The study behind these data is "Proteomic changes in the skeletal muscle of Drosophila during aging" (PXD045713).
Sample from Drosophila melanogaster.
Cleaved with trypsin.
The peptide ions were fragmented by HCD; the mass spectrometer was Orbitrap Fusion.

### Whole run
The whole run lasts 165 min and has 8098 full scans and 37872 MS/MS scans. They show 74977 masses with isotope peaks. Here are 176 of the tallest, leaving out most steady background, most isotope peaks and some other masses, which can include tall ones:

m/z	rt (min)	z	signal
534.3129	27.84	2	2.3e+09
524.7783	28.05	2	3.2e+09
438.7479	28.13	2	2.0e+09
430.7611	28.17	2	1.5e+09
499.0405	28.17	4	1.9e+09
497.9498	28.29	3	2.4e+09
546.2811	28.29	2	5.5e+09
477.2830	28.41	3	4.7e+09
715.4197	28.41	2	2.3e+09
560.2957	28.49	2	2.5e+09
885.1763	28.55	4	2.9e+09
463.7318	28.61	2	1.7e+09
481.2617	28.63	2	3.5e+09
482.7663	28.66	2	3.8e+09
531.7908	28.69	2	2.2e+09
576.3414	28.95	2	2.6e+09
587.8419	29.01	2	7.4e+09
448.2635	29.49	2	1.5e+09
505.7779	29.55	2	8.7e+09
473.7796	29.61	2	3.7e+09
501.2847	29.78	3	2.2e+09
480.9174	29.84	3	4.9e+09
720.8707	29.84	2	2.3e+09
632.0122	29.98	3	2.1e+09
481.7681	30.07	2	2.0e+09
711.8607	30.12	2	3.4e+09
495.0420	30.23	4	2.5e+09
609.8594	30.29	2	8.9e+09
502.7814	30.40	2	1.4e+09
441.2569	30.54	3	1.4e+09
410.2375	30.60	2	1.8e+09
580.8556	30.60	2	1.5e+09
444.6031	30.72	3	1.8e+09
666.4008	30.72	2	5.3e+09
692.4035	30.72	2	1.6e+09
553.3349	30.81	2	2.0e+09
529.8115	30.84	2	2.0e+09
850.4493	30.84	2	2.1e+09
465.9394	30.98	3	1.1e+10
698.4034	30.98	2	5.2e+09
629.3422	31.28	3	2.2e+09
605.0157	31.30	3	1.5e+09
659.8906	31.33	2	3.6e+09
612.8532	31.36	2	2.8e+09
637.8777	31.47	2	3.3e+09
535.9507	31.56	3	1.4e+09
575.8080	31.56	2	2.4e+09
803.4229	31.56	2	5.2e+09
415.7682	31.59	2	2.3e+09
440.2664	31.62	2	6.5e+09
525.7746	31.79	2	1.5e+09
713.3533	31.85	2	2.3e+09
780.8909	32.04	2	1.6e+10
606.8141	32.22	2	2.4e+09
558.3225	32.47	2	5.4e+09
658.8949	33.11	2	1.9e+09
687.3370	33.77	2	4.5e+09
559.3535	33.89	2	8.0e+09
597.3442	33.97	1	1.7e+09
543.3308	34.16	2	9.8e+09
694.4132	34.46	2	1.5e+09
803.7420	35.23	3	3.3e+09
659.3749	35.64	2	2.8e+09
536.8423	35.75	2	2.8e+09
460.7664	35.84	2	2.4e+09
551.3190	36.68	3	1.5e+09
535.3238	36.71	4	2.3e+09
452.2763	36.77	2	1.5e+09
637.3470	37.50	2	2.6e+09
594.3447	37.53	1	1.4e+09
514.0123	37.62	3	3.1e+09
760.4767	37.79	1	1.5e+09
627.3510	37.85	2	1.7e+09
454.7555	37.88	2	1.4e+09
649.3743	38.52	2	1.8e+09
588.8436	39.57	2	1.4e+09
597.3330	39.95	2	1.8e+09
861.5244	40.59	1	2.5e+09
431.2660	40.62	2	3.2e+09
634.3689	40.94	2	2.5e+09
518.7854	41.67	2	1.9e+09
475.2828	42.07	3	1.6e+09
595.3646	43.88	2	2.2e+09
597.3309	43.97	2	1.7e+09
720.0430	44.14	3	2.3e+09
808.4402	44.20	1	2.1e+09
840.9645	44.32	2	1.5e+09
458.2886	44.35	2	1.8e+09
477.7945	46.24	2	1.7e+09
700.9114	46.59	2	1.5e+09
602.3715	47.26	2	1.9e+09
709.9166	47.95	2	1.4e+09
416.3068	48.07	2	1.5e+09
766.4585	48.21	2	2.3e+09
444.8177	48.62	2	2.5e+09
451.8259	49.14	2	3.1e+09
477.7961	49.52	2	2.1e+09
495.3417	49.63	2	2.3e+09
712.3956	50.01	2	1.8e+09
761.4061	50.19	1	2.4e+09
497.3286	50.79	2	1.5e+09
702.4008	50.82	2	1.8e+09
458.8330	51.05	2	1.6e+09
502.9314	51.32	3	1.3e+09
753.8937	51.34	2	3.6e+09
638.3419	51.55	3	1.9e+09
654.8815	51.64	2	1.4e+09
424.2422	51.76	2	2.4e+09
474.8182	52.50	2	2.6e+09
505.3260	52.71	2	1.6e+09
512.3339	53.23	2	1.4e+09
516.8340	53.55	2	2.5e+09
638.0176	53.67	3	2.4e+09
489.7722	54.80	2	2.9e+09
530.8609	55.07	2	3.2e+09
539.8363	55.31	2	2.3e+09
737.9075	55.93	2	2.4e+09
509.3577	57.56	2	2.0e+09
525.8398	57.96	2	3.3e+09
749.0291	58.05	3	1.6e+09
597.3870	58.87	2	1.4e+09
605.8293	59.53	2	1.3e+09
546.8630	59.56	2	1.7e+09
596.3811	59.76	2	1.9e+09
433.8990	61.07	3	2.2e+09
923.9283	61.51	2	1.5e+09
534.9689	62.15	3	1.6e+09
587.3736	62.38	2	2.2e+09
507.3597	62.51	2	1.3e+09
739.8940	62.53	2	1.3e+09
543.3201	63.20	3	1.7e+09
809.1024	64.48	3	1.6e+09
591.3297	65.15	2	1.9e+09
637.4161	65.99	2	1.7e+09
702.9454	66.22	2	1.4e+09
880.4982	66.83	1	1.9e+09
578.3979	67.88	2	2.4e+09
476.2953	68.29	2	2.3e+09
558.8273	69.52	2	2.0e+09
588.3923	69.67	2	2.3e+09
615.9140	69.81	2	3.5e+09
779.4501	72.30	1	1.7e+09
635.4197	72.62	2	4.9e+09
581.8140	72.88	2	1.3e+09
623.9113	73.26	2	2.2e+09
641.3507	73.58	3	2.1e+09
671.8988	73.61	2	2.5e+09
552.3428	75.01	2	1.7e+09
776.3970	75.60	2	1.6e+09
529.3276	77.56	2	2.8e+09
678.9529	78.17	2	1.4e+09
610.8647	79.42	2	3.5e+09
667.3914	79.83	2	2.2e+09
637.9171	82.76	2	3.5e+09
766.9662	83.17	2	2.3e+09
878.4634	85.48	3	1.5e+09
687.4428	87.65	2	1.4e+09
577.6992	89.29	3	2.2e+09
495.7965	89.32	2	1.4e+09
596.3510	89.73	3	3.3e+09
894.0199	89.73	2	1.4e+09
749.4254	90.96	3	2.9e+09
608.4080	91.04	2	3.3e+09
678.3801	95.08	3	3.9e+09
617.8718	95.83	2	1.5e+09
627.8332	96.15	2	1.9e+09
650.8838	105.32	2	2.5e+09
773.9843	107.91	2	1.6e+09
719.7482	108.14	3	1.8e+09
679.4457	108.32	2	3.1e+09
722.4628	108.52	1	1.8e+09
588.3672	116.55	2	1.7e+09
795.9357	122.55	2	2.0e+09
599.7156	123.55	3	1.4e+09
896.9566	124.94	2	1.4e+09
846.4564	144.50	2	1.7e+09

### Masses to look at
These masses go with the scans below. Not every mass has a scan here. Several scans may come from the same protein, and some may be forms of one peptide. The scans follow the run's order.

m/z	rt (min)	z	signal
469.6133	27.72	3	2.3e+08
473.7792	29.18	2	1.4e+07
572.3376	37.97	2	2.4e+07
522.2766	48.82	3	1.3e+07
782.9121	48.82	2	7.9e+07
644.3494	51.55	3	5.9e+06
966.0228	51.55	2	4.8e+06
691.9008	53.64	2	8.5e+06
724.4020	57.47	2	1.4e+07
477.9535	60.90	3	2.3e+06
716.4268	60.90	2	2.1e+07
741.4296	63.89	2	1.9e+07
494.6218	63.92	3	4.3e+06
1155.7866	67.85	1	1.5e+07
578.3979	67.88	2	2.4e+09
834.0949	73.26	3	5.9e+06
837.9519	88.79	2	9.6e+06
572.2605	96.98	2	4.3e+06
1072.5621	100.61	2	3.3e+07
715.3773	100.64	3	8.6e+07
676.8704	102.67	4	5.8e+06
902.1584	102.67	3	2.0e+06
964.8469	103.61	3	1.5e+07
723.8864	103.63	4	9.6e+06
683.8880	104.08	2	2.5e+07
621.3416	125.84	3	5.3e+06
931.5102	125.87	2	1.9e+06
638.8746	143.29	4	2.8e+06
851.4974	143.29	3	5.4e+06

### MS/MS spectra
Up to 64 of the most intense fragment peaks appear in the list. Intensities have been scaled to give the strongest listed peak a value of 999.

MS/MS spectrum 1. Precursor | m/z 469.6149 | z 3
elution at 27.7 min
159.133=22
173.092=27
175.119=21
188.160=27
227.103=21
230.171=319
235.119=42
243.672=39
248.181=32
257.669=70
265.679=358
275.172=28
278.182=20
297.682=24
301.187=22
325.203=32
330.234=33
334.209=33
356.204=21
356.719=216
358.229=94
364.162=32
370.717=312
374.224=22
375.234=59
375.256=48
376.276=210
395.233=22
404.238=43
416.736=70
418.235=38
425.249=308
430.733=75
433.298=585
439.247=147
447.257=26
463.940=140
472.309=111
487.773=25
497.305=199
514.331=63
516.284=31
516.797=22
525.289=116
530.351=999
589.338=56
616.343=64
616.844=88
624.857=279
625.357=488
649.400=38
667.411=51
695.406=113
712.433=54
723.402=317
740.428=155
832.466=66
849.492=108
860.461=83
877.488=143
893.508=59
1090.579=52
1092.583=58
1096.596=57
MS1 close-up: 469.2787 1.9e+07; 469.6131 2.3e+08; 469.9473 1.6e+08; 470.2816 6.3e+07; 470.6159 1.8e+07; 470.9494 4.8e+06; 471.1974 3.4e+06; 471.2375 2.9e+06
Fragment ions: [(376.28, "y1 +K[TMT6plex]"), (433.30, "y2 +G"), (530.35, "y3 +P"), (265.68, "y3^2+"), (667.41, "y4 +H"), (334.21, "y4^2+"), (893.51, "y6 +PE"), (447.26, "y6^2+"), (358.23, "b1 +[TMT6plex]-Q"), (514.33, "b2 +R"), (257.67, "b2^2+"), (740.43, "b4 +PE"), (370.72, "b4^2+"), (877.49, "b5 +H"), (439.25, "b5^2+"), (487.77, "b6^2+ +P"), (516.28, "b7^2+ +G"), (649.40, "y4-H2O"), (516.80, "y7-NH3^2+"), (497.31, "b2-NH3"), (297.68, "b3-NH3^2+"), (723.40, "b4-NH3"), (860.46, "b5-NH3"), (430.73, "b5-NH3^2+"), (330.23, "a1"), (712.43, "a4"), (849.49, "a5"), (463.94, "prec-NH3^3+"), (227.10, "int. PE"), (235.12, "int. HP"), (364.16, "int. PEH"), (230.17, "intact tag")]
Putative IDs:
1. [TMT6plex]-QRPEHPGK[TMT6plex] 0.99
Source protein: ATP synthase subunit b, mitochondrial (ATPsynB, Q94516)

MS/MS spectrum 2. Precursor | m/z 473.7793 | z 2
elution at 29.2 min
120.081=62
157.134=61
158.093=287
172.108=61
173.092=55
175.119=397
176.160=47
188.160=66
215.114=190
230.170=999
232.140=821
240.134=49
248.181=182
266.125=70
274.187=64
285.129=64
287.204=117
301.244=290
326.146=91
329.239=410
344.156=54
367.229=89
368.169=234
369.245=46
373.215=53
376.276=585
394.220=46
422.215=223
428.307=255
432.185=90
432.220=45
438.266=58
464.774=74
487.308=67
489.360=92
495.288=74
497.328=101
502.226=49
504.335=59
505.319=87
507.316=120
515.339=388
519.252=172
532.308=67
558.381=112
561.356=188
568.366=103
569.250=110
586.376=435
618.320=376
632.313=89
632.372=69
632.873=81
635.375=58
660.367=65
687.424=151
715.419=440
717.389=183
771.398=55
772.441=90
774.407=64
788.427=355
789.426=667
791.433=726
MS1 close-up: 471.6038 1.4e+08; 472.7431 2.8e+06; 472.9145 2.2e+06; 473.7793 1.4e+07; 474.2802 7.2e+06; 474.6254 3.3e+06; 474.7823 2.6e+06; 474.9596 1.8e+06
Fragment ions: [(175.12, "y1 +R"), (232.14, "y2 +G"), (432.22, "y4 +AE"), (519.25, "y5 +S"), (618.32, "y6 +V"), (329.24, "b1 +[TMT6plex]-V"), (428.31, "b2 +V"), (515.34, "b3 +S"), (586.38, "b4 +A"), (715.42, "b5 +E"), (772.44, "b6 +G"), (158.09, "y1-NH3"), (215.11, "y2-NH3"), (344.16, "y3-NH3"), (502.23, "y5-NH3"), (497.33, "b3-H2O"), (568.37, "b4-H2O"), (301.24, "a1"), (558.38, "a4"), (687.42, "a5"), (464.77, "prec-H2O^2+"), (230.17, "intact tag")]
Putative IDs:
1. [TMT6plex]-VVSAEGR 0.99
Source protein: Myosin-VIIa (ck, Q9V3Z6)

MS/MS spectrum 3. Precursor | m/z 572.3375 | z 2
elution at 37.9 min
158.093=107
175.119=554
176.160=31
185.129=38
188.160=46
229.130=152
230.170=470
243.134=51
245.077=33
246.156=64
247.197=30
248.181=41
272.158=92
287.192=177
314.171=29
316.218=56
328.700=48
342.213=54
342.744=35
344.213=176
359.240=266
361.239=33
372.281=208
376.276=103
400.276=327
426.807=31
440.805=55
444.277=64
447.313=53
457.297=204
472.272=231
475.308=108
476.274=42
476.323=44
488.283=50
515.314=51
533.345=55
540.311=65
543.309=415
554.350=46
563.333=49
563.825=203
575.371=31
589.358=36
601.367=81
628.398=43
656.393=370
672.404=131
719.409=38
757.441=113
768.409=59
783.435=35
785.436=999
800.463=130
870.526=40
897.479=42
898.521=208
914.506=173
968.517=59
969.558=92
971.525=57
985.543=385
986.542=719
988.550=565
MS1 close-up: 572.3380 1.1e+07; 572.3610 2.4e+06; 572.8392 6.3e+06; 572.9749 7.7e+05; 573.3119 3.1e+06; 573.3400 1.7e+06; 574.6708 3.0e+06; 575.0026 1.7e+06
Fragment ions: [(175.12, "y1 +R"), (246.16, "y2 +A"), (359.24, "y3 +I"), (488.28, "y4 +E"), (601.37, "y5 +L"), (672.40, "y6 +A"), (800.46, "y7 +Q"), (344.21, "b1 +[TMT6plex]-N"), (472.27, "b2 +Q"), (543.31, "b3 +A"), (656.39, "b4 +L"), (785.44, "b5 +E"), (898.52, "b6 +I"), (969.56, "b7 +A"), (158.09, "y1-NH3"), (229.13, "y2-NH3"), (342.21, "y3-NH3"), (783.44, "y7-NH3"), (768.41, "b5-NH3"), (316.22, "a1"), (444.28, "a2"), (515.31, "a3"), (628.40, "a4"), (757.44, "a5"), (870.53, "a6"), (563.33, "prec-H2O^2+"), (563.83, "prec-NH3^2+"), (185.13, "int. AL"), (243.13, "int. LE"), (314.17, "int. ALE"), (230.17, "intact tag")]
Putative IDs:
1. [TMT6plex]-NQALEIAR 0.99
Source protein: DnaJ homolog subfamily C member 25 homolog (CG7872, Q9VXT2)

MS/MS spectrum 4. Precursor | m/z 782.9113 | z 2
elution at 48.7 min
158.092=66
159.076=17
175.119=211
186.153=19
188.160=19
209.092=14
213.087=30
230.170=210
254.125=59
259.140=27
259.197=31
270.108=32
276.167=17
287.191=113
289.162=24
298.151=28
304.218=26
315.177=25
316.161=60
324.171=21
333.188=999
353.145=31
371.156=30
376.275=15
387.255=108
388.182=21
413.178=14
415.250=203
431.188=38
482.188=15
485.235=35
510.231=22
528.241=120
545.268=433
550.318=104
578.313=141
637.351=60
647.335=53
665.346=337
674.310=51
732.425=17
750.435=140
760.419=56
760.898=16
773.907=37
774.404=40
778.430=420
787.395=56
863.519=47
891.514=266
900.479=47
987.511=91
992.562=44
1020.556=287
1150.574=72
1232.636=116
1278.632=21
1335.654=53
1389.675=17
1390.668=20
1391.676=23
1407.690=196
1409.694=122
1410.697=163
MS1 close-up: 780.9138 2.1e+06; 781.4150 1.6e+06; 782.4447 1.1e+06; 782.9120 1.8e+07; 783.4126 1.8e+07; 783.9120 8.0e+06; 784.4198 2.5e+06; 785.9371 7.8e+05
Fragment ions: [(175.12, "y1 +R"), (276.17, "y2 +T"), (333.19, "y3 +G"), (545.27, "y5 +PD"), (674.31, "y6 +E"), (787.40, "y7 +I"), (900.48, "y8 +L"), (987.51, "y9 +S"), (1150.57, "y10 +Y"), (1278.63, "y11 +Q"), (287.19, "b1 +[TMT6plex]-G"), (415.25, "b2 +Q"), (578.31, "b3 +Y"), (665.35, "b4 +S"), (778.43, "b5 +L"), (891.51, "b6 +I"), (1020.56, "b7 +E"), (1232.64, "b9 +PD"), (158.09, "y1-NH3"), (259.14, "y2-NH3"), (315.18, "y3-H2O"), (316.16, "y3-NH3"), (431.19, "y4-NH3"), (528.24, "y5-NH3"), (647.34, "b4-H2O"), (760.42, "b5-H2O"), (259.20, "a1"), (387.26, "a2"), (550.32, "a3"), (637.35, "a4"), (750.44, "a5"), (863.52, "a6"), (992.56, "a7"), (773.91, "prec-H2O^2+"), (774.40, "prec-NH3^2+"), (159.08, "int. GT"), (213.09, "int. PD"), (270.11, "int. PDG"), (371.16, "int. PDGT"), (230.17, "intact tag")]
Putative IDs:
1. [TMT6plex]-GQYSLIEPDGTR 0.99
Source protein: Crystallin, isoform A (Crys, Q9VKE2)

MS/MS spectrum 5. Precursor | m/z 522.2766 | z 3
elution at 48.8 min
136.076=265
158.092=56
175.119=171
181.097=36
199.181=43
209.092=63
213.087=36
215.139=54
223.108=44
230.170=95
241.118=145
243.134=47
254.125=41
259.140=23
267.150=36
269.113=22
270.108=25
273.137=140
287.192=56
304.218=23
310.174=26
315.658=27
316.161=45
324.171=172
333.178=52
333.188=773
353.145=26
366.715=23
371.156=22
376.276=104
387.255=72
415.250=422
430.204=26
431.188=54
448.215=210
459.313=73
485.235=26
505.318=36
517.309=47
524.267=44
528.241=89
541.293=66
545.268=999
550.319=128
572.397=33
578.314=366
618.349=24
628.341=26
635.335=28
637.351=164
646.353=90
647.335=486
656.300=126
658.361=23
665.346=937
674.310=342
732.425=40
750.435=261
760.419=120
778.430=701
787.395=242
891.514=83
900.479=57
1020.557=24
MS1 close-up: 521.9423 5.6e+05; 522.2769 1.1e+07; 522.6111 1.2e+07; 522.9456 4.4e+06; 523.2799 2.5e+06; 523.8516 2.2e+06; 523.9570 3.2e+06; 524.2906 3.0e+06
The same neutral mass as scan 4, in a different charge state and at about the same time. Recurring here: scan 4's b6, b7, y1, y3, y5, y6, y7 and y8.
Fragment ions: [(175.12, "y1 +R"), (333.19, "y3 +GT"), (448.22, "y4 +D"), (545.27, "y5 +P"), (273.14, "y5^2+"), (674.31, "y6 +E"), (787.40, "y7 +I"), (900.48, "y8 +L"), (287.19, "b1 +[TMT6plex]-G"), (415.25, "b2 +Q"), (578.31, "b3 +Y"), (665.35, "b4 +S"), (778.43, "b5 +L"), (891.51, "b6 +I"), (1020.56, "b7 +E"), (158.09, "y1-NH3"), (259.14, "y2-NH3"), (316.16, "y3-NH3"), (430.20, "y4-H2O"), (431.19, "y4-NH3"), (528.24, "y5-NH3"), (656.30, "y6-H2O"), (647.34, "b4-H2O"), (760.42, "b5-H2O"), (387.26, "a2"), (550.32, "a3"), (637.35, "a4"), (750.44, "a5"), (213.09, "int. PD"), (215.14, "int. IE-CO"), (243.13, "int. IE"), (270.11, "int. PDG"), (371.16, "int. PDGT"), (136.08, "immonium Y"), (230.17, "intact tag")]
Putative IDs:
1. [TMT6plex]-GQYSLIEPDGTR 0.99
Source protein: Crystallin, isoform A (Crys, Q9VKE2)

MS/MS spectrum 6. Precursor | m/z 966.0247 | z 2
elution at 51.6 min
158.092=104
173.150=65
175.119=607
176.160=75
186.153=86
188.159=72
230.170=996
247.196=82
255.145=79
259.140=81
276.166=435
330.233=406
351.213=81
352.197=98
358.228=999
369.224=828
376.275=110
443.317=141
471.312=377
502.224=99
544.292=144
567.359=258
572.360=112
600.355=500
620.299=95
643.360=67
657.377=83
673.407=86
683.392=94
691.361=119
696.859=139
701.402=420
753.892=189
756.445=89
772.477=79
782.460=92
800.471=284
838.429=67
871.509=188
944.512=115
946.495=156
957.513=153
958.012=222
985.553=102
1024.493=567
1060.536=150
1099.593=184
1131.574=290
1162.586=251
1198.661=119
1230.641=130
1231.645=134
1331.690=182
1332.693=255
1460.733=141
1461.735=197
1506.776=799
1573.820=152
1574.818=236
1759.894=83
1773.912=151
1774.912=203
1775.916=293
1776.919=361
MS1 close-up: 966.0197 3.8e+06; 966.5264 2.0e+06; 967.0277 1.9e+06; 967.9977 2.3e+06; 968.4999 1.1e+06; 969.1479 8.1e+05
Fragment ions: [(175.12, "y1 +R"), (276.17, "y2 +T"), (620.30, "y5 +TNE"), (946.50, "y9"), (1060.54, "y10 +N"), (1131.57, "y11 +A"), (1230.64, "y12 +V"), (1331.69, "y13 +T"), (1460.73, "y14 +E"), (1573.82, "y15 +L"), (358.23, "b1 +[TMT6plex]-Q"), (471.31, "b2 +L"), (600.36, "b3 +E"), (701.40, "b4 +T"), (800.47, "b5 +V"), (871.51, "b6 +A"), (985.55, "b7 +N"), (1099.59, "b9 +GG"), (1198.66, "b10 +V"), (158.09, "y1-NH3"), (259.14, "y2-NH3"), (502.22, "y4-NH3"), (683.39, "b4-H2O"), (782.46, "b5-H2O"), (330.23, "a1"), (443.32, "a2"), (572.36, "a3"), (673.41, "a4"), (772.48, "a5"), (957.51, "prec-NH3^2+"), (230.17, "intact tag"), (958.01, "prec-NH3^2+ isotope"), (1231.65, "y12 isotope"), (1332.69, "y13 isotope"), (1461.74, "y14 isotope"), (1574.82, "y15 isotope")]
Putative IDs:
1. [TMT6plex]-QLETVANGGVITNETR 0.99
Source protein: Glutamyl-tRNA(Gln) amidotransferase subunit B, mitochondrial (GatB, Q9VCD0)

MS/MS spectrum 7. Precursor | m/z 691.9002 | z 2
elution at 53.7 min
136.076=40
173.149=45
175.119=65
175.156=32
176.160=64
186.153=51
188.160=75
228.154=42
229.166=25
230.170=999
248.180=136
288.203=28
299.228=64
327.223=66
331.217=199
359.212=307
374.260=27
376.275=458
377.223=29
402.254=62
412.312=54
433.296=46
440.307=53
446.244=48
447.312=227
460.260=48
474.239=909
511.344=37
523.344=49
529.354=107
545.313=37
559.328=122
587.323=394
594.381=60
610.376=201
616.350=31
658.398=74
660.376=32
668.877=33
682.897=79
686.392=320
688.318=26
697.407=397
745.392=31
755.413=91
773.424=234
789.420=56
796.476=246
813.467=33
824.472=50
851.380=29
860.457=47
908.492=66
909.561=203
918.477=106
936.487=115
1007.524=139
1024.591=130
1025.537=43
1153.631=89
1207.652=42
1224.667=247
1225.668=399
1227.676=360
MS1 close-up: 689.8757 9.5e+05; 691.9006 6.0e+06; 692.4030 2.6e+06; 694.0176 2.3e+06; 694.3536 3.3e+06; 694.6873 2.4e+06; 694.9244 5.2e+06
Fragment ions: [(376.28, "y1 +K[TMT6plex]"), (447.31, "y2 +A"), (610.38, "y3 +Y"), (697.41, "y4 +S"), (796.48, "y5 +V"), (909.56, "y6 +I"), (1024.59, "y7 +D"), (359.21, "b1 +[TMT6plex]-E"), (474.24, "b2 +D"), (587.32, "b3 +I"), (686.39, "b4 +V"), (773.42, "b5 +S"), (936.49, "b6 +Y"), (1007.52, "b7 +A"), (755.41, "b5-H2O"), (918.48, "b6-H2O"), (331.22, "a1"), (446.24, "a2"), (559.33, "a3"), (658.40, "a4"), (908.49, "a6"), (682.90, "prec-H2O^2+"), (136.08, "immonium Y"), (230.17, "intact tag")]
Putative IDs:
1. [TMT6plex]-EDIVSYAK[TMT6plex] 0.99
Source protein: Myosin-VIIa (ck, Q9V3Z6)

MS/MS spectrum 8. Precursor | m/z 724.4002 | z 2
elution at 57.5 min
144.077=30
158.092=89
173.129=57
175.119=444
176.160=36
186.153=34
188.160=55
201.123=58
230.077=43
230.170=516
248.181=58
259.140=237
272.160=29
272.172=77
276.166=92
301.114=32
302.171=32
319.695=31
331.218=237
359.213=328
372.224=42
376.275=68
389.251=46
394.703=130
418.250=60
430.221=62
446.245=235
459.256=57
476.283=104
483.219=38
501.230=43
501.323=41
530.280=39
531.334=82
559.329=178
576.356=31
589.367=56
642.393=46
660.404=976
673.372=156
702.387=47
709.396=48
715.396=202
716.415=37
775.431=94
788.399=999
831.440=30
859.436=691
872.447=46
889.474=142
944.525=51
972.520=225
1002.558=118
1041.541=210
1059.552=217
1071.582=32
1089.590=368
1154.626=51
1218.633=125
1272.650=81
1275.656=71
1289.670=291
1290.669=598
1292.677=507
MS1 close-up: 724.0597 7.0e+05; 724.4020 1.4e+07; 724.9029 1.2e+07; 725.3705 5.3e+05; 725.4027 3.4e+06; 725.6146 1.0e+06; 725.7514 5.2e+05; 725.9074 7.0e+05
Fragment ions: [(175.12, "y1 +R"), (276.17, "y2 +T"), (389.25, "y3 +I"), (476.28, "y4 +S"), (589.37, "y5 +I"), (660.40, "y6 +A"), (775.43, "y7 +D"), (889.47, "y8 +N"), (1002.56, "y9 +L"), (1089.59, "y10 +S"), (359.21, "b1 +[TMT6plex]-E"), (446.25, "b2 +S"), (559.33, "b3 +L"), (673.37, "b4 +N"), (788.40, "b5 +D"), (859.44, "b6 +A"), (972.52, "b7 +I"), (1059.55, "b8 +S"), (158.09, "y1-NH3"), (259.14, "y2-NH3"), (372.22, "y3-NH3"), (459.26, "y4-NH3"), (642.39, "y6-H2O"), (872.45, "y8-NH3"), (1071.58, "y10-H2O"), (1041.54, "b8-H2O"), (1154.63, "b9-H2O"), (331.22, "a1"), (418.25, "a2"), (531.33, "a3"), (831.44, "a6"), (944.53, "a7"), (715.40, "prec-H2O^2+"), (173.13, "int. SL-CO"), (201.12, "int. SL"), (230.08, "int. ND"), (272.16, "int. AIS"), (301.11, "int. NDA"), (302.17, "int. SIT"), (230.17, "intact tag")]
Putative IDs:
1. [TMT6plex]-ESLNDAISITR 0.99
Source protein: FI20903p1 (CG40498-RF, A8Y4V5)

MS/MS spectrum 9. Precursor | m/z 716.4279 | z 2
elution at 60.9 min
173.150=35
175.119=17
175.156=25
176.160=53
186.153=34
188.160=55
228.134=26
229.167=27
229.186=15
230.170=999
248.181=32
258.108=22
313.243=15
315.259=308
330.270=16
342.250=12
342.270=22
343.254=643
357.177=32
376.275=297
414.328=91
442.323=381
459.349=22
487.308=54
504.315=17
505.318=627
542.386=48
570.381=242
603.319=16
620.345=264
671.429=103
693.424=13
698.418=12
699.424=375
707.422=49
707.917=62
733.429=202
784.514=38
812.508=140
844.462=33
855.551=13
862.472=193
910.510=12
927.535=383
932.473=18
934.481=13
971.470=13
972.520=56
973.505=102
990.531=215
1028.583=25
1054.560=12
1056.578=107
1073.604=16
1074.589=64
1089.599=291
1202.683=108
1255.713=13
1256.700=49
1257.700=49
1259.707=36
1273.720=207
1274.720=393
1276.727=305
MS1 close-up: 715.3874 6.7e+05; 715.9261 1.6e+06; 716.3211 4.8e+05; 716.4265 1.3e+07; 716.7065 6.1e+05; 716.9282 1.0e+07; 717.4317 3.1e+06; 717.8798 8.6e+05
Fragment ions: [(376.28, "y1 +K[TMT6plex]"), (505.32, "y2 +E"), (620.35, "y3 +D"), (733.43, "y4 +I"), (862.47, "y5 +E"), (990.53, "y6 +Q"), (1089.60, "y7 +V"), (343.25, "b1 +[TMT6plex]-L"), (442.32, "b2 +V"), (570.38, "b3 +Q"), (699.42, "b4 +E"), (812.51, "b5 +I"), (927.54, "b6 +D"), (1056.58, "b7 +E"), (487.31, "y2-H2O"), (603.32, "y3-NH3"), (844.46, "y5-H2O"), (972.52, "y6-H2O"), (973.51, "y6-NH3"), (910.51, "b6-NH3"), (315.26, "a1"), (414.33, "a2"), (542.39, "a3"), (671.43, "a4"), (784.51, "a5"), (1028.58, "a7"), (707.42, "prec-H2O^2+"), (707.92, "prec-NH3^2+"), (228.13, "int. VQ"), (258.11, "int. QE"), (357.18, "int. VQE"), (230.17, "intact tag")]
Putative IDs:
1. [TMT6plex]-LVQEIDEK[TMT6plex] 0.99
Source protein: PIH1 domain-containing protein 1 (Pih1D1, Q9VK57)

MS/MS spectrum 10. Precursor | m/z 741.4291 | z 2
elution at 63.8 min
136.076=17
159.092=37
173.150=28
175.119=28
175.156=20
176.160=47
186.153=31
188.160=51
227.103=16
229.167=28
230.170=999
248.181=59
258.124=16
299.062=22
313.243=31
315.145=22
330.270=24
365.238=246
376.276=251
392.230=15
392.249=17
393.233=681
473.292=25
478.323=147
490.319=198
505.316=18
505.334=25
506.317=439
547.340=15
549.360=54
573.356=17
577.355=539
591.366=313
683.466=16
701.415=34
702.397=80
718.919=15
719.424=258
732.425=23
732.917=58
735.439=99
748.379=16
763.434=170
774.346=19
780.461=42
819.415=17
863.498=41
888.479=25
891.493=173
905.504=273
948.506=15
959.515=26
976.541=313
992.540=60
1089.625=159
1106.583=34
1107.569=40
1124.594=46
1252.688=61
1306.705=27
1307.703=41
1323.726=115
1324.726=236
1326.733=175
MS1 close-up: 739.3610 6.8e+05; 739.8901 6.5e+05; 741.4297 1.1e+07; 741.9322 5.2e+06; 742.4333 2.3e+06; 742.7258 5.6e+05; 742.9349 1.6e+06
Fragment ions: [(376.28, "y1 +K[TMT6plex]"), (490.32, "y2 +N"), (591.37, "y3 +T"), (719.42, "y4 +Q"), (905.50, "y5 +W"), (976.54, "y6 +A"), (1089.63, "y7 +I"), (393.23, "b1 +[TMT6plex]-Y"), (506.32, "b2 +I"), (577.36, "b3 +A"), (763.43, "b4 +W"), (891.49, "b5 +Q"), (992.54, "b6 +T"), (1106.58, "b7 +N"), (473.29, "y2-NH3"), (573.36, "y3-H2O"), (701.42, "y4-H2O"), (702.40, "y4-NH3"), (888.48, "y5-NH3"), (959.52, "y6-NH3"), (365.24, "a1"), (478.32, "a2"), (549.36, "a3"), (735.44, "a4"), (863.50, "a5"), (732.43, "prec-H2O^2+"), (732.92, "prec-NH3^2+"), (258.12, "int. AW"), (315.15, "int. WQ"), (136.08, "immonium Y"), (159.09, "immonium W"), (230.17, "intact tag")]
Putative IDs:
1. [TMT6plex]-YIAWQTNK[TMT6plex] 0.99
Source protein: leucine--tRNA ligase (LeuRS, Q8MRF8)

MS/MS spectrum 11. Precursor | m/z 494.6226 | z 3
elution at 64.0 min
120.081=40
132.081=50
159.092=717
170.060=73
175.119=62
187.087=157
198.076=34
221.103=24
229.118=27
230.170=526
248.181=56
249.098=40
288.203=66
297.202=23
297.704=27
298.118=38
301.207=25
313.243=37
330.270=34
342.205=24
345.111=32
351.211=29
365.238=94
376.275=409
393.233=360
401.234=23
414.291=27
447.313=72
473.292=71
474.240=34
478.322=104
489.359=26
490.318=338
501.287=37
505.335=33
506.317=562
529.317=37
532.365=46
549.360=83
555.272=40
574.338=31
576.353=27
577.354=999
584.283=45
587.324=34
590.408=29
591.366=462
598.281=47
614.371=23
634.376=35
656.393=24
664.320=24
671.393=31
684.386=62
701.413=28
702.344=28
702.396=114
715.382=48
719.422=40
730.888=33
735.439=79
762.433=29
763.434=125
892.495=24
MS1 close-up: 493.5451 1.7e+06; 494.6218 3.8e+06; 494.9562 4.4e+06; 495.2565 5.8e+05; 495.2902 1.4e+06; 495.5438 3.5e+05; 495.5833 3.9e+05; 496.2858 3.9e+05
Same neutral mass as scan 10, in a different charge state and at about the same time. The peaks in common include scan 10's b1, b2, b3, b4, y1, y2, y3 and y4.
Fragment ions: [(376.28, "y1 +K[TMT6plex]"), (490.32, "y2 +N"), (591.37, "y3 +T"), (719.42, "y4 +Q"), (393.23, "b1 +[TMT6plex]-Y"), (506.32, "b2 +I"), (577.35, "b3 +A"), (763.43, "b4 +W"), (473.29, "y2-NH3"), (574.34, "y3-NH3"), (701.41, "y4-H2O"), (702.40, "y4-NH3"), (351.21, "y4-H2O^2+"), (365.24, "a1"), (478.32, "a2"), (549.36, "a3"), (735.44, "a4"), (159.09, "immonium W"), (230.17, "intact tag")]
Putative IDs:
1. [TMT6plex]-YIAWQTNK[TMT6plex] 0.99
Source protein: leucine--tRNA ligase (LeuRS, Q8MRF8)

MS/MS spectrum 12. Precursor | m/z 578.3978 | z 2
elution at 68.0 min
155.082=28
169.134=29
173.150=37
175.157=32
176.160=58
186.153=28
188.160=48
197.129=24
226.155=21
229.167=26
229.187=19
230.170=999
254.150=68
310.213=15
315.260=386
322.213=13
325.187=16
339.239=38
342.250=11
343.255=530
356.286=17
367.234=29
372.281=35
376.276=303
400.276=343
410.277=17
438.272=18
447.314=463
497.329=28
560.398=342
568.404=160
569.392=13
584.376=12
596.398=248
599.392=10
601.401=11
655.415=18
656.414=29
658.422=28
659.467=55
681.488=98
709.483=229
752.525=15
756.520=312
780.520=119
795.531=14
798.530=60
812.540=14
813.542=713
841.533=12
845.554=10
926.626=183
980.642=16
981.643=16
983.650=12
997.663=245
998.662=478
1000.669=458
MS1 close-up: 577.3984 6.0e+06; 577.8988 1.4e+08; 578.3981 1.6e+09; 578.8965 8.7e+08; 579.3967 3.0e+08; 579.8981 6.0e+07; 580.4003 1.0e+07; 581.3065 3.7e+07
Fragment ions: [(376.28, "y1 +K[TMT6plex]"), (447.31, "y2 +A"), (560.40, "y3 +I"), (659.47, "y4 +V"), (756.52, "y5 +P"), (813.54, "y6 +G"), (343.26, "b1 +[TMT6plex]-L"), (400.28, "b2 +G"), (497.33, "b3 +P"), (596.40, "b4 +V"), (709.48, "b5 +I"), (780.52, "b6 +A"), (315.26, "a1"), (372.28, "a2"), (568.40, "a4"), (681.49, "a5"), (752.53, "a6"), (569.39, "prec-H2O^2+"), (155.08, "int. GP"), (169.13, "int. PV-CO"), (197.13, "int. PV"), (254.15, "int. GPV"), (310.21, "int. PVI"), (367.23, "int. GPVI"), (230.17, "intact tag")]
Putative IDs:
1. [TMT6plex]-LGPVIAK[TMT6plex] 0.99
Source protein: ATP synthase subunit b, mitochondrial (ATPsynB, Q94516)

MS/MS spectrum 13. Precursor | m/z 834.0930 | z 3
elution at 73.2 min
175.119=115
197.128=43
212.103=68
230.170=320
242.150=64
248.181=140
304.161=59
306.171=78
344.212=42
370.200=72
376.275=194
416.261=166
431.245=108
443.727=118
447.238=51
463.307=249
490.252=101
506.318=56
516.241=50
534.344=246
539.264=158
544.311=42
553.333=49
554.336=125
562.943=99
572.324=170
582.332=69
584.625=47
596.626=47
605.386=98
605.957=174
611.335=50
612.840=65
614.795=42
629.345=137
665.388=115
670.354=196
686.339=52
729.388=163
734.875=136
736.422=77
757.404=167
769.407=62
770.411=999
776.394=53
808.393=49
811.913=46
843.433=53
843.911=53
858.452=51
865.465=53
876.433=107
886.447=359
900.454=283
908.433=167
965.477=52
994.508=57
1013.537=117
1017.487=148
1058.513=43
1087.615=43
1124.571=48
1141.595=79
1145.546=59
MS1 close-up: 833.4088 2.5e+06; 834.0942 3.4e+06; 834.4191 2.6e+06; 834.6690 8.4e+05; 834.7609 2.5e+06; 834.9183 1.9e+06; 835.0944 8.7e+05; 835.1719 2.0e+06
Fragment ions: [(175.12, "y1 +R"), (416.26, "y3 +LQ"), (729.39, "y6 +PTD"), (843.43, "y7 +N"), (900.45, "y8 +G"), (1013.54, "y9 +L"), (1141.60, "y10 +Q"), (431.25, "b3 +[TMT6plex]-GSG"), (629.35, "b5 +PT"), (757.40, "b6 +Q"), (886.45, "b7 +E"), (1017.49, "b8 +M"), (1145.55, "b9 +Q"), (1124.57, "y10-NH3"), (611.34, "b5-H2O"), (858.45, "a7"), (230.17, "intact tag")]
Putative IDs:
1. [TMT6plex]-GSGPTQEMQTLQLGNPTDLQR 0.99
Source protein: Chaoptin (chp, P12024)

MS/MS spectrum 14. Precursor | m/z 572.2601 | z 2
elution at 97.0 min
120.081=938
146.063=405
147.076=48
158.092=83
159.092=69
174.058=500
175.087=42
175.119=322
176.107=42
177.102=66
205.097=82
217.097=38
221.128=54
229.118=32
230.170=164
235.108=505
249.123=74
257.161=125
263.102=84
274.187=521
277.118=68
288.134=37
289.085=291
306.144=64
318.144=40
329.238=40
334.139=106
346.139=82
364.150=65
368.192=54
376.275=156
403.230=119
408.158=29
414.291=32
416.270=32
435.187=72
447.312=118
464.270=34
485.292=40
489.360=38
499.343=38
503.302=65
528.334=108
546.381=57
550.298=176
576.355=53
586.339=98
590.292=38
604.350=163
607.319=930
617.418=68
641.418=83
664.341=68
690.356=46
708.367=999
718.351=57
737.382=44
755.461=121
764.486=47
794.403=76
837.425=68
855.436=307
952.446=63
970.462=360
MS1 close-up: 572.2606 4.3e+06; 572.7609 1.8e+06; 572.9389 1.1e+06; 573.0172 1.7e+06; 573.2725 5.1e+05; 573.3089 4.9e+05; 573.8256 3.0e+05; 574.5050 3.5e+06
Fragment ions: [(175.12, "y1 +R"), (274.19, "y2 +V"), (403.23, "y3 +E"), (550.30, "y4 +F"), (607.32, "y5 +G"), (708.37, "y6 +T"), (855.44, "y7 +F"), (970.46, "y8 +D"), (174.06, "b1 +[Acetyl]-M"), (289.09, "b2 +D"), (158.09, "y1-NH3"), (257.16, "y2-NH3"), (590.29, "y5-NH3"), (690.36, "y6-H2O"), (837.43, "y7-H2O"), (952.45, "y8-H2O"), (146.06, "a1"), (408.16, "a3"), (177.10, "int. GF-CO"), (205.10, "int. GF"), (221.13, "int. FT-CO"), (229.12, "int. EV"), (235.11, "int. DF-CO"), (249.12, "int. FT"), (263.10, "int. DF"), (277.12, "int. FE"), (288.13, "int. FTG-H2O"), (306.14, "int. FTG"), (334.14, "int. GFE"), (346.14, "int. DFT-H2O"), (364.15, "int. DFT"), (435.19, "int. TGFE"), (120.08, "immonium F")]
Putative IDs:
1. [Acetyl]-MDFTGFEVR 0.99
Source protein: LD37206p (Dmel\CG6144, Q9VKU5)

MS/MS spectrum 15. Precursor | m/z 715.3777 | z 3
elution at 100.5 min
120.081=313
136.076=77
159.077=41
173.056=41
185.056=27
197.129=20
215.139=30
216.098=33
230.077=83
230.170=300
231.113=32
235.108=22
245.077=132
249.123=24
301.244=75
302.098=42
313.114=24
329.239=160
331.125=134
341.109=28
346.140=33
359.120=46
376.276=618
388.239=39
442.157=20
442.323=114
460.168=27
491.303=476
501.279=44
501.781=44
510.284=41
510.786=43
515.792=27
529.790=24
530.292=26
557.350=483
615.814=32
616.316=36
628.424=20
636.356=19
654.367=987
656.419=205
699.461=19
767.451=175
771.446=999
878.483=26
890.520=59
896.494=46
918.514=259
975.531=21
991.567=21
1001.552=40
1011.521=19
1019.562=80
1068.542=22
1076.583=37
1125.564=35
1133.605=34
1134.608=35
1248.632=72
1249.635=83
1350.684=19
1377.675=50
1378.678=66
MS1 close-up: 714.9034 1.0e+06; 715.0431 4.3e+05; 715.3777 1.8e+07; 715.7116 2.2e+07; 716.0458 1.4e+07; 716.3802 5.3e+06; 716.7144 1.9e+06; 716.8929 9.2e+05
Fragment ions: [(376.28, "y1 +K[TMT6plex]"), (491.30, "y2 +D"), (654.37, "y3 +Y"), (767.45, "y4 +I"), (896.49, "y5 +E"), (1011.52, "y6 +D"), (1068.54, "y7 +G"), (1125.56, "y8 +G"), (329.24, "b1 +[TMT6plex]-V"), (442.32, "b2 +I"), (557.35, "b3 +D"), (656.42, "b4 +V"), (771.45, "b5 +D"), (918.51, "b6 +F"), (1019.56, "b7 +T"), (1076.58, "b8 +G"), (1133.61, "b9 +G"), (1248.63, "b10 +D"), (1377.68, "b11 +E"), (636.36, "y3-H2O"), (878.48, "y5-H2O"), (1001.55, "b7-H2O"), (301.24, "a1"), (628.42, "a4"), (890.52, "a6"), (991.57, "a7"), (159.08, "int. TG"), (173.06, "int. GD"), (216.10, "int. TGG"), (230.08, "int. GGD"), (231.11, "int. FT-H2O"), (245.08, "int. DE"), (249.12, "int. FT"), (302.10, "int. GDE"), (331.13, "int. TGGD"), (359.12, "int. GGDE"), (120.08, "immonium F"), (136.08, "immonium Y"), (230.17, "intact tag"), (1134.61, "b9 isotope"), (1249.64, "b10 isotope"), (1378.68, "b11 isotope")]
Putative IDs:
1. [TMT6plex]-VIDVDFTGGDEIYDK[TMT6plex] 0.99
Source protein: RH59310p (spidey, Q9W3N1)

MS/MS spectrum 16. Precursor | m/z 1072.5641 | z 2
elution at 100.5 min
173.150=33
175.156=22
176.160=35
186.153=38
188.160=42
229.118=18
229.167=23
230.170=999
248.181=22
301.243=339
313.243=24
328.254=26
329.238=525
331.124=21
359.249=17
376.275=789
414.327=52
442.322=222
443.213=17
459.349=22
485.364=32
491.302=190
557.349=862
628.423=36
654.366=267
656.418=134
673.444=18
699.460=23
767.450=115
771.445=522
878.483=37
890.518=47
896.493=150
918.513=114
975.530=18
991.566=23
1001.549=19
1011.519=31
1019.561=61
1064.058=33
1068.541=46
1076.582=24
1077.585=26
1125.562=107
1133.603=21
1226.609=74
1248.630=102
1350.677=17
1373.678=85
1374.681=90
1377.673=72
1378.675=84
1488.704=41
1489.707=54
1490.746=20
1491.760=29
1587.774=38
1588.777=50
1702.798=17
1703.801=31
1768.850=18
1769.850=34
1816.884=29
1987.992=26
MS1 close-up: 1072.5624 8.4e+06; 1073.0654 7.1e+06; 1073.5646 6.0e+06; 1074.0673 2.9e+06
The same neutral mass as scan 15, in a different charge state and at about the same time. Recurring here: that scan's y1, y2, y3, y4, y5, y6, y7 and y8.
Fragment ions: [(376.28, "y1 +K[TMT6plex]"), (491.30, "y2 +D"), (654.37, "y3 +Y"), (767.45, "y4 +I"), (896.49, "y5 +E"), (1011.52, "y6 +D"), (1068.54, "y7 +G"), (1125.56, "y8 +G"), (1226.61, "y9 +T"), (1373.68, "y10 +F"), (1488.70, "y11 +D"), (1587.77, "y12 +V"), (1702.80, "y13 +D"), (329.24, "b1 +[TMT6plex]-V"), (442.32, "b2 +I"), (557.35, "b3 +D"), (656.42, "b4 +V"), (771.45, "b5 +D"), (918.51, "b6 +F"), (1019.56, "b7 +T"), (1076.58, "b8 +G"), (1133.60, "b9 +G"), (1248.63, "b10 +D"), (1377.67, "b11 +E"), (1490.75, "b12 +I"), (1768.85, "b14 +YD"), (359.25, "y1-NH3"), (878.48, "y5-H2O"), (1001.55, "b7-H2O"), (301.24, "a1"), (414.33, "a2"), (628.42, "a4"), (890.52, "a6"), (991.57, "a7"), (229.12, "int. ID"), (331.12, "int. TGGD"), (443.21, "int. IDVD"), (230.17, "intact tag"), (1077.59, "b8 isotope"), (1374.68, "y10 isotope"), (1378.68, "b11 isotope"), (1489.71, "y11 isotope"), (1491.76, "b12 isotope"), (1588.78, "y12 isotope"), (1703.80, "y13 isotope"), (1769.85, "b14 isotope")]
Putative IDs:
1. [TMT6plex]-VIDVDFTGGDEIYDK[TMT6plex] 0.99
Source protein: RH59310p (spidey, Q9W3N1)

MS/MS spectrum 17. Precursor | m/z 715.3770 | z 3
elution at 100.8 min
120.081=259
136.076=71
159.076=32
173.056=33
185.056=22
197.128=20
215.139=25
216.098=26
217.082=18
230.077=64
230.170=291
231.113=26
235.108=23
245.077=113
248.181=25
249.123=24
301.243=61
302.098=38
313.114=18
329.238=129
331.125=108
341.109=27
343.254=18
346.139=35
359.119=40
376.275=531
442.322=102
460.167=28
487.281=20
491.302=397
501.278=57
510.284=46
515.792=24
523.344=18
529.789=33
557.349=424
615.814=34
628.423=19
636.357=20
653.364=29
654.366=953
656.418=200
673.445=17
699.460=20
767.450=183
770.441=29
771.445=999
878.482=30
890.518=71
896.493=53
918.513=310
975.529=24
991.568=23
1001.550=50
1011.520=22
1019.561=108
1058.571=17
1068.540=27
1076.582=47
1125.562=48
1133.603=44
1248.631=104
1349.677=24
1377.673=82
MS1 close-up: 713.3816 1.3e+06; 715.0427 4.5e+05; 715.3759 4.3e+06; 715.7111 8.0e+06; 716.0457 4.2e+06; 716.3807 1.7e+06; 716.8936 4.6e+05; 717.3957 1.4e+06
Same precursor as scan 15 and at about the same time. Recurring here: scan 15's y1, y2, y3, y4, y5, y6, y7 and y8.
Fragment ions: [(376.28, "y1 +K[TMT6plex]"), (491.30, "y2 +D"), (654.37, "y3 +Y"), (767.45, "y4 +I"), (896.49, "y5 +E"), (1011.52, "y6 +D"), (1068.54, "y7 +G"), (1125.56, "y8 +G"), (329.24, "b1 +[TMT6plex]-V"), (442.32, "b2 +I"), (557.35, "b3 +D"), (656.42, "b4 +V"), (771.45, "b5 +D"), (918.51, "b6 +F"), (1019.56, "b7 +T"), (1076.58, "b8 +G"), (1133.60, "b9 +G"), (1248.63, "b10 +D"), (1377.67, "b11 +E"), (636.36, "y3-H2O"), (878.48, "y5-H2O"), (1001.55, "b7-H2O"), (1058.57, "b8-H2O"), (301.24, "a1"), (628.42, "a4"), (890.52, "a6"), (991.57, "a7"), (1349.68, "a11"), (159.08, "int. TG"), (173.06, "int. GD"), (216.10, "int. TGG"), (217.08, "int. DE-CO"), (230.08, "int. GGD"), (231.11, "int. FT-H2O"), (245.08, "int. DE"), (249.12, "int. FT"), (302.10, "int. GDE"), (331.13, "int. TGGD"), (359.12, "int. GGDE"), (120.08, "immonium F"), (136.08, "immonium Y"), (230.17, "intact tag")]
Putative IDs:
1. [TMT6plex]-VIDVDFTGGDEIYDK[TMT6plex] 0.99
Source protein: RH59310p (spidey, Q9W3N1)

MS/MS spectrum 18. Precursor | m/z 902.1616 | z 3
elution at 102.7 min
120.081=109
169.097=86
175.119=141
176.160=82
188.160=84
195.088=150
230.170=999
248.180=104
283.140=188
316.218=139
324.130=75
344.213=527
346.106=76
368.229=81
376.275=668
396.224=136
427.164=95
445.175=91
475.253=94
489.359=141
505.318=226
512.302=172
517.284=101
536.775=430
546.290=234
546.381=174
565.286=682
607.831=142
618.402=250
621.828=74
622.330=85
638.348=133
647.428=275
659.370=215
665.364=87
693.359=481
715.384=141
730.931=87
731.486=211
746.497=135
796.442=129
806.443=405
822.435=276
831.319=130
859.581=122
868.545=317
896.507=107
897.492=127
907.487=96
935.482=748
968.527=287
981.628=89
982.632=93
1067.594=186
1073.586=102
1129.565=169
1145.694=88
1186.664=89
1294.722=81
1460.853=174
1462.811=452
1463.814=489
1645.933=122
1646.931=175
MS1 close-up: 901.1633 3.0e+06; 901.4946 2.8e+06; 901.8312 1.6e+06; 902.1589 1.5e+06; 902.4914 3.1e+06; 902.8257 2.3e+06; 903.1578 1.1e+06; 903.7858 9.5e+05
Fragment ions: [(175.12, "y1 +R"), (796.44, "y7"), (897.49, "y8 +T"), (968.53, "y9 +A"), (1067.59, "y10 +V"), (1294.72, "y12 +NL"), (1462.81, "y14 +PA"), (475.25, "b2 +[TMT6plex]-MN"), (546.29, "b3 +A"), (693.36, "b4 +F"), (806.44, "b5 +L"), (935.48, "b6 +E"), (536.78, "b7^2+ +H"), (1129.57, "b8 +G"), (565.29, "b8^2+"), (621.83, "b9^2+ +I"), (665.36, "a4"), (907.49, "a6"), (283.14, "int. PAN"), (324.13, "int. EHG"), (396.22, "int. IPAN"), (120.08, "immonium F"), (230.17, "intact tag"), (622.33, "b9^2+ isotope"), (1463.81, "y14 isotope")]
Putative IDs:
1. [TMT6plex]-MNAFLEHGIPANLVATHIVNASR 0.90
Source protein: SD04017p (Dmel\CG1902, Q7K1M4)

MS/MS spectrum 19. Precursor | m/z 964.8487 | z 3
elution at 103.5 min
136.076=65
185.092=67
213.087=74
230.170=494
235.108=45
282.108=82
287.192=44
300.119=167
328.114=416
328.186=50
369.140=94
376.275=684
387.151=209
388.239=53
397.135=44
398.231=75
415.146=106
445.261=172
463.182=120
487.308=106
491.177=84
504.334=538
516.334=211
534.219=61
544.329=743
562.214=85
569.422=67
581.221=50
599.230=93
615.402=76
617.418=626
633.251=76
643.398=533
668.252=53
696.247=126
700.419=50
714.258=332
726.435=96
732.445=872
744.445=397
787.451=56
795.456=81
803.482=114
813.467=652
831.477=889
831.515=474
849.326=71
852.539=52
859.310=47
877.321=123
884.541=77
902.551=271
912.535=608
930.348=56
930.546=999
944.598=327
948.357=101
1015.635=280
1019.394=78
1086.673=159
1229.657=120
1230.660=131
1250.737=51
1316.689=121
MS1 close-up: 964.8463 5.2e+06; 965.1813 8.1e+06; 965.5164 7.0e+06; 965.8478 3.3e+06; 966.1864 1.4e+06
Fragment ions: [(376.28, "y1 +K[TMT6plex]"), (504.33, "y2 +Q"), (617.42, "y3 +L"), (732.45, "y4 +D"), (831.52, "y5 +V"), (944.60, "y6 +L"), (1015.64, "y7 +A"), (1086.67, "y8 +A"), (287.19, "b1 +[TMT6plex]-G"), (388.24, "b2 +T"), (445.26, "b3 +G"), (544.33, "b4 +V"), (643.40, "b5 +V"), (744.45, "b6 +T"), (831.48, "b7 +S"), (930.55, "b8 +V"), (1229.66, "b11 +PSD"), (1316.69, "b12 +S"), (487.31, "y2-NH3"), (726.44, "b6-H2O"), (813.47, "b7-H2O"), (912.54, "b8-H2O"), (516.33, "a4"), (615.40, "a5"), (803.48, "a7"), (902.55, "a8"), (185.09, "int. PS"), (213.09, "int. PD"), (235.11, "int. YA"), (282.11, "int. PSD-H2O"), (300.12, "int. PSD"), (328.11, "int. PDD"), (328.19, "int. LVD"), (387.15, "int. PSDS"), (415.15, "int. DSPD"), (491.18, "int. PDDY"), (562.21, "int. PDDYA"), (599.23, "int. PSDSPD"), (633.25, "int. PDDYAA"), (136.08, "immonium Y"), (230.17, "intact tag"), (1230.66, "b11 isotope")]
Putative IDs:
1. [TMT6plex]-GTGVVTSVPSDSPDDYAALVDLQK[TMT6plex] 0.99
Source protein: leucine--tRNA ligase (LeuRS, Q8MRF8)

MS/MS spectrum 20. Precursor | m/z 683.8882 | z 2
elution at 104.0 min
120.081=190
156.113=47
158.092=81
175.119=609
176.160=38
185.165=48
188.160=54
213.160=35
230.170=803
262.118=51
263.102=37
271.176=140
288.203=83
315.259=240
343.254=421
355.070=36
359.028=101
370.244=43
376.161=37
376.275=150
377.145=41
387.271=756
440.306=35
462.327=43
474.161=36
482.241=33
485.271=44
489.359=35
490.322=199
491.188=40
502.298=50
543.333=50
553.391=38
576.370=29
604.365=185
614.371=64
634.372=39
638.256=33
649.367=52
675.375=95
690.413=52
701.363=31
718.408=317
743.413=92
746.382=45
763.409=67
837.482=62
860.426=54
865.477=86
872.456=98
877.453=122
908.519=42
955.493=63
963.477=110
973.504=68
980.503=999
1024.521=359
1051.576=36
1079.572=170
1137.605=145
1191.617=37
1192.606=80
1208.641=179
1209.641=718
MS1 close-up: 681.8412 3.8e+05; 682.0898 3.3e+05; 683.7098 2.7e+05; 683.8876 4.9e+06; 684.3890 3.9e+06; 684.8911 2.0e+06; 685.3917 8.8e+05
Fragment ions: [(175.12, "y1 +R"), (288.20, "y2 +L"), (387.27, "y3 +V"), (502.30, "y4 +D"), (649.37, "y5 +F"), (763.41, "y6 +N"), (877.45, "y7 +N"), (1024.52, "y8 +F"), (343.25, "b1 +[TMT6plex]-L"), (490.32, "b2 +F"), (604.37, "b3 +N"), (718.41, "b4 +N"), (865.48, "b5 +F"), (980.50, "b6 +D"), (1079.57, "b7 +V"), (158.09, "y1-NH3"), (271.18, "y2-NH3"), (370.24, "y3-NH3"), (485.27, "y4-NH3"), (746.38, "y6-NH3"), (860.43, "y7-NH3"), (963.48, "b6-NH3"), (315.26, "a1"), (462.33, "a2"), (576.37, "a3"), (690.41, "a4"), (837.48, "a5"), (1051.58, "a7"), (675.38, "prec-NH3^2+"), (185.17, "int. VL-CO"), (213.16, "int. VL"), (262.12, "int. FN"), (263.10, "int. FD"), (376.16, "int. FNN"), (377.15, "int. NFD"), (491.19, "int. NNFD"), (120.08, "immonium F"), (230.17, "intact tag")]
Putative IDs:
1. [TMT6plex]-LFNNFDVLR 0.99
Source protein: Chaoptin (chp, P12024)

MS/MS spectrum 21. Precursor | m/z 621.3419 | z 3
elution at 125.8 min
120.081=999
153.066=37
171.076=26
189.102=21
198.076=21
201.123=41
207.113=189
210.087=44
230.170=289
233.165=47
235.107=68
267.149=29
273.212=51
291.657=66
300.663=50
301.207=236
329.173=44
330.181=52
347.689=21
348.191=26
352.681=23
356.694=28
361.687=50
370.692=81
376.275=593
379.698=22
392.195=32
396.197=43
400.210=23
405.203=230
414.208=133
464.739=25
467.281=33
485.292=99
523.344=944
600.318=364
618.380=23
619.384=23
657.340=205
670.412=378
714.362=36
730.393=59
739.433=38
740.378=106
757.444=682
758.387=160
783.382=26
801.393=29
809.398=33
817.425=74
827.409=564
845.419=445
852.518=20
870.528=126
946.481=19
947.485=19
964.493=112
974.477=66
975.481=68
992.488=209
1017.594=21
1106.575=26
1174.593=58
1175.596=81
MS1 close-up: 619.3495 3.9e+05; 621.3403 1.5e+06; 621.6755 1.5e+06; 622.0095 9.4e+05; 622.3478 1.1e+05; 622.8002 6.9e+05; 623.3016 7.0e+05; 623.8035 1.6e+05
Fragment ions: [(376.28, "y1 +K[TMT6plex]"), (523.34, "y2 +F"), (670.41, "y3 +F"), (757.44, "y4 +S"), (870.53, "y5 +L"), (1017.59, "y6 +F"), (301.21, "b1 +[TMT6plex]-A"), (485.29, "b3 +PS"), (600.32, "b4 +D"), (657.34, "b5 +G"), (758.39, "b6 +T"), (845.42, "b7 +S"), (992.49, "b8 +F"), (739.43, "y4-H2O"), (852.52, "y5-H2O"), (467.28, "b3-H2O"), (740.38, "b6-H2O"), (827.41, "b7-H2O"), (974.48, "b8-H2O"), (1174.59, "b10-H2O"), (273.21, "a1"), (730.39, "a6"), (817.43, "a7"), (964.49, "a8"), (201.12, "int. LS"), (207.11, "int. SF-CO"), (235.11, "int. SF"), (330.18, "int. SFL-H2O"), (348.19, "int. SFL"), (120.08, "immonium F"), (230.17, "intact tag"), (975.48, "b8-H2O isotope"), (1175.60, "b10-H2O isotope")]
Putative IDs:
1. [TMT6plex]-APSDGTSFLSFFK[TMT6plex] 0.99
Source protein: Myosin-VIIa (ck, Q9V3Z6)

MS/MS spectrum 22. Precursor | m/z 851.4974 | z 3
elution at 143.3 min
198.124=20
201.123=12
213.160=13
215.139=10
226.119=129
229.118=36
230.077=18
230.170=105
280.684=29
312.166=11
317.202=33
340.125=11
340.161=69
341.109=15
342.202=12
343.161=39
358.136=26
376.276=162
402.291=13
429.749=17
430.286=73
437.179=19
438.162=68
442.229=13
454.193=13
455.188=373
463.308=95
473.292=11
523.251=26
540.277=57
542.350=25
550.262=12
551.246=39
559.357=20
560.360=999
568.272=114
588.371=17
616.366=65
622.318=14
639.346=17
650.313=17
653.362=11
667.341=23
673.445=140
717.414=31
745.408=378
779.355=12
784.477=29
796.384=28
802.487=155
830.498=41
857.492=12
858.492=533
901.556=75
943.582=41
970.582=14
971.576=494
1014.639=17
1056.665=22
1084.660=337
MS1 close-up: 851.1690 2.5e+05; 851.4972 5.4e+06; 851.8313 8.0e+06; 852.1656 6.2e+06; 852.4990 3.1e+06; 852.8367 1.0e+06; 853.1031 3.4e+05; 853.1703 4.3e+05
Fragment ions: [(376.28, "y1 +K[TMT6plex]"), (463.31, "y2 +S"), (560.36, "y3 +P"), (280.68, "y3^2+"), (673.45, "y4 +I"), (802.49, "y5 +E"), (901.56, "y6 +V"), (1014.64, "y7 +L"), (317.20, "b1 +[TMT6plex]-S"), (430.29, "b2 +L"), (616.37, "b3 +W"), (745.41, "b4 +E"), (858.49, "b5 +L"), (971.58, "b6 +I"), (1084.66, "b7 +L"), (542.35, "y3-H2O"), (784.48, "y5-H2O"), (402.29, "a2"), (588.37, "a3"), (717.41, "a4"), (830.50, "a5"), (943.58, "a6"), (1056.67, "a7"), (198.12, "int. PQ-CO"), (201.12, "int. DL-CO"), (213.16, "int. LV"), (226.12, "int. PQ"), (229.12, "int. DL"), (230.08, "int. ND"), (340.16, "int. PQN"), (342.20, "int. LVE"), (343.16, "int. NDL"), (358.14, "int. QND"), (442.23, "int. NDLV"), (455.19, "int. PQND"), (568.27, "int. PQNDL"), (667.34, "int. PQNDLV"), (230.17, "intact tag")]
Putative IDs:
1. [TMT6plex]-SLWELILPQNDLVEIPSK[TMT6plex] 0.99
Source protein: Chaoptin (chp, P12024)

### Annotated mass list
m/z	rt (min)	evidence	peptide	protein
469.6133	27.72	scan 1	[TMT6plex]-QRPEHPGK[TMT6plex]	ATPsynB
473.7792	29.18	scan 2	[TMT6plex]-VVSAEGR	ck
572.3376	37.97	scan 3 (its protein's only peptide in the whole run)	[TMT6plex]-NQALEIAR	CG7872 (rests on one peptide)
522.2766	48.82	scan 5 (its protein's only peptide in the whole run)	[TMT6plex]-GQYSLIEPDGTR	Crys (rests on one peptide)
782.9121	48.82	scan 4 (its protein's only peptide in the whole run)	[TMT6plex]-GQYSLIEPDGTR	Crys (rests on one peptide)
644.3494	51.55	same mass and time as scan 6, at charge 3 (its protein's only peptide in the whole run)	[TMT6plex]-QLETVANGGVITNETR	GatB (rests on one peptide)
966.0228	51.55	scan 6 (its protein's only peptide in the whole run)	[TMT6plex]-QLETVANGGVITNETR	GatB (rests on one peptide)
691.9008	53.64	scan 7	[TMT6plex]-EDIVSYAK[TMT6plex]	ck
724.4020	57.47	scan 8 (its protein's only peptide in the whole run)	[TMT6plex]-ESLNDAISITR	FI20903p1 (A8Y4V5) (rests on one peptide)
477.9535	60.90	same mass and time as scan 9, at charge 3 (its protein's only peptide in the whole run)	[TMT6plex]-LVQEIDEK[TMT6plex]	Pih1D1 (rests on one peptide)
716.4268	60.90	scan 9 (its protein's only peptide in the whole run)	[TMT6plex]-LVQEIDEK[TMT6plex]	Pih1D1 (rests on one peptide)
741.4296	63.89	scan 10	[TMT6plex]-YIAWQTNK[TMT6plex]	LeuRS
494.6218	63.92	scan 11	[TMT6plex]-YIAWQTNK[TMT6plex]	LeuRS
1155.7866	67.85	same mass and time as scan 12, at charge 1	[TMT6plex]-LGPVIAK[TMT6plex]	ATPsynB
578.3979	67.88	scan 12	[TMT6plex]-LGPVIAK[TMT6plex]	ATPsynB
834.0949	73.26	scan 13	[TMT6plex]-GSGPTQEMQTLQLGNPTDLQR	chp
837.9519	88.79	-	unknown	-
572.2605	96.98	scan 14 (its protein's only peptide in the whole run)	[Acetyl]-MDFTGFEVR	LD37206p (Q9VKU5) (rests on one peptide)
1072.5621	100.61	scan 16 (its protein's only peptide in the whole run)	[TMT6plex]-VIDVDFTGGDEIYDK[TMT6plex]	spidey (rests on one peptide)
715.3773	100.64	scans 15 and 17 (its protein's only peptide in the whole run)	[TMT6plex]-VIDVDFTGGDEIYDK[TMT6plex]	spidey (rests on one peptide)
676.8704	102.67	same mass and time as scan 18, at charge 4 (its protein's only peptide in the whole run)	[TMT6plex]-MNAFLEHGIPANLVATHIVNASR	SD04017p (Q7K1M4) (rests on one peptide)
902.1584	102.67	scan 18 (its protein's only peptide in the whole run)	[TMT6plex]-MNAFLEHGIPANLVATHIVNASR	SD04017p (Q7K1M4) (rests on one peptide)
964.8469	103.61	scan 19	[TMT6plex]-GTGVVTSVPSDSPDDYAALVDLQK[TMT6plex]	LeuRS
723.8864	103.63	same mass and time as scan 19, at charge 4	[TMT6plex]-GTGVVTSVPSDSPDDYAALVDLQK[TMT6plex]	LeuRS
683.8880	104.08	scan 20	[TMT6plex]-LFNNFDVLR	chp
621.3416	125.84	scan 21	[TMT6plex]-APSDGTSFLSFFK[TMT6plex]	ck
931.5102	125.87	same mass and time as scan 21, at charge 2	[TMT6plex]-APSDGTSFLSFFK[TMT6plex]	ck
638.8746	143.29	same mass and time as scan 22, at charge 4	[TMT6plex]-SLWELILPQNDLVEIPSK[TMT6plex]	chp
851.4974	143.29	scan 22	[TMT6plex]-SLWELILPQNDLVEIPSK[TMT6plex]	chp

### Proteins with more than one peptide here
- Scans 1 and 12: 2 peptides of ATP synthase subunit b, mitochondrial (ATPsynB, Q94516). These scans cover residues 36-43 and 106-112 of its 243 residues.
- Scans 2, 7 and 21: 3 peptides of Myosin-VIIa (ck, Q9V3Z6). These scans cover residues 28-34, 1449-1456 and 1571-1583 of its 2167 residues.
- Scans 10, 11 and 19: 2 peptides of leucine--tRNA ligase (LeuRS, Q8MRF8). These scans cover residues 312-319 and 385-408 of its 1182 residues.
- Scans 13, 20 and 22: 3 peptides of Chaoptin (chp, P12024). These scans cover residues 128-145, 369-377 and 1090-1110 of its 1315 residues.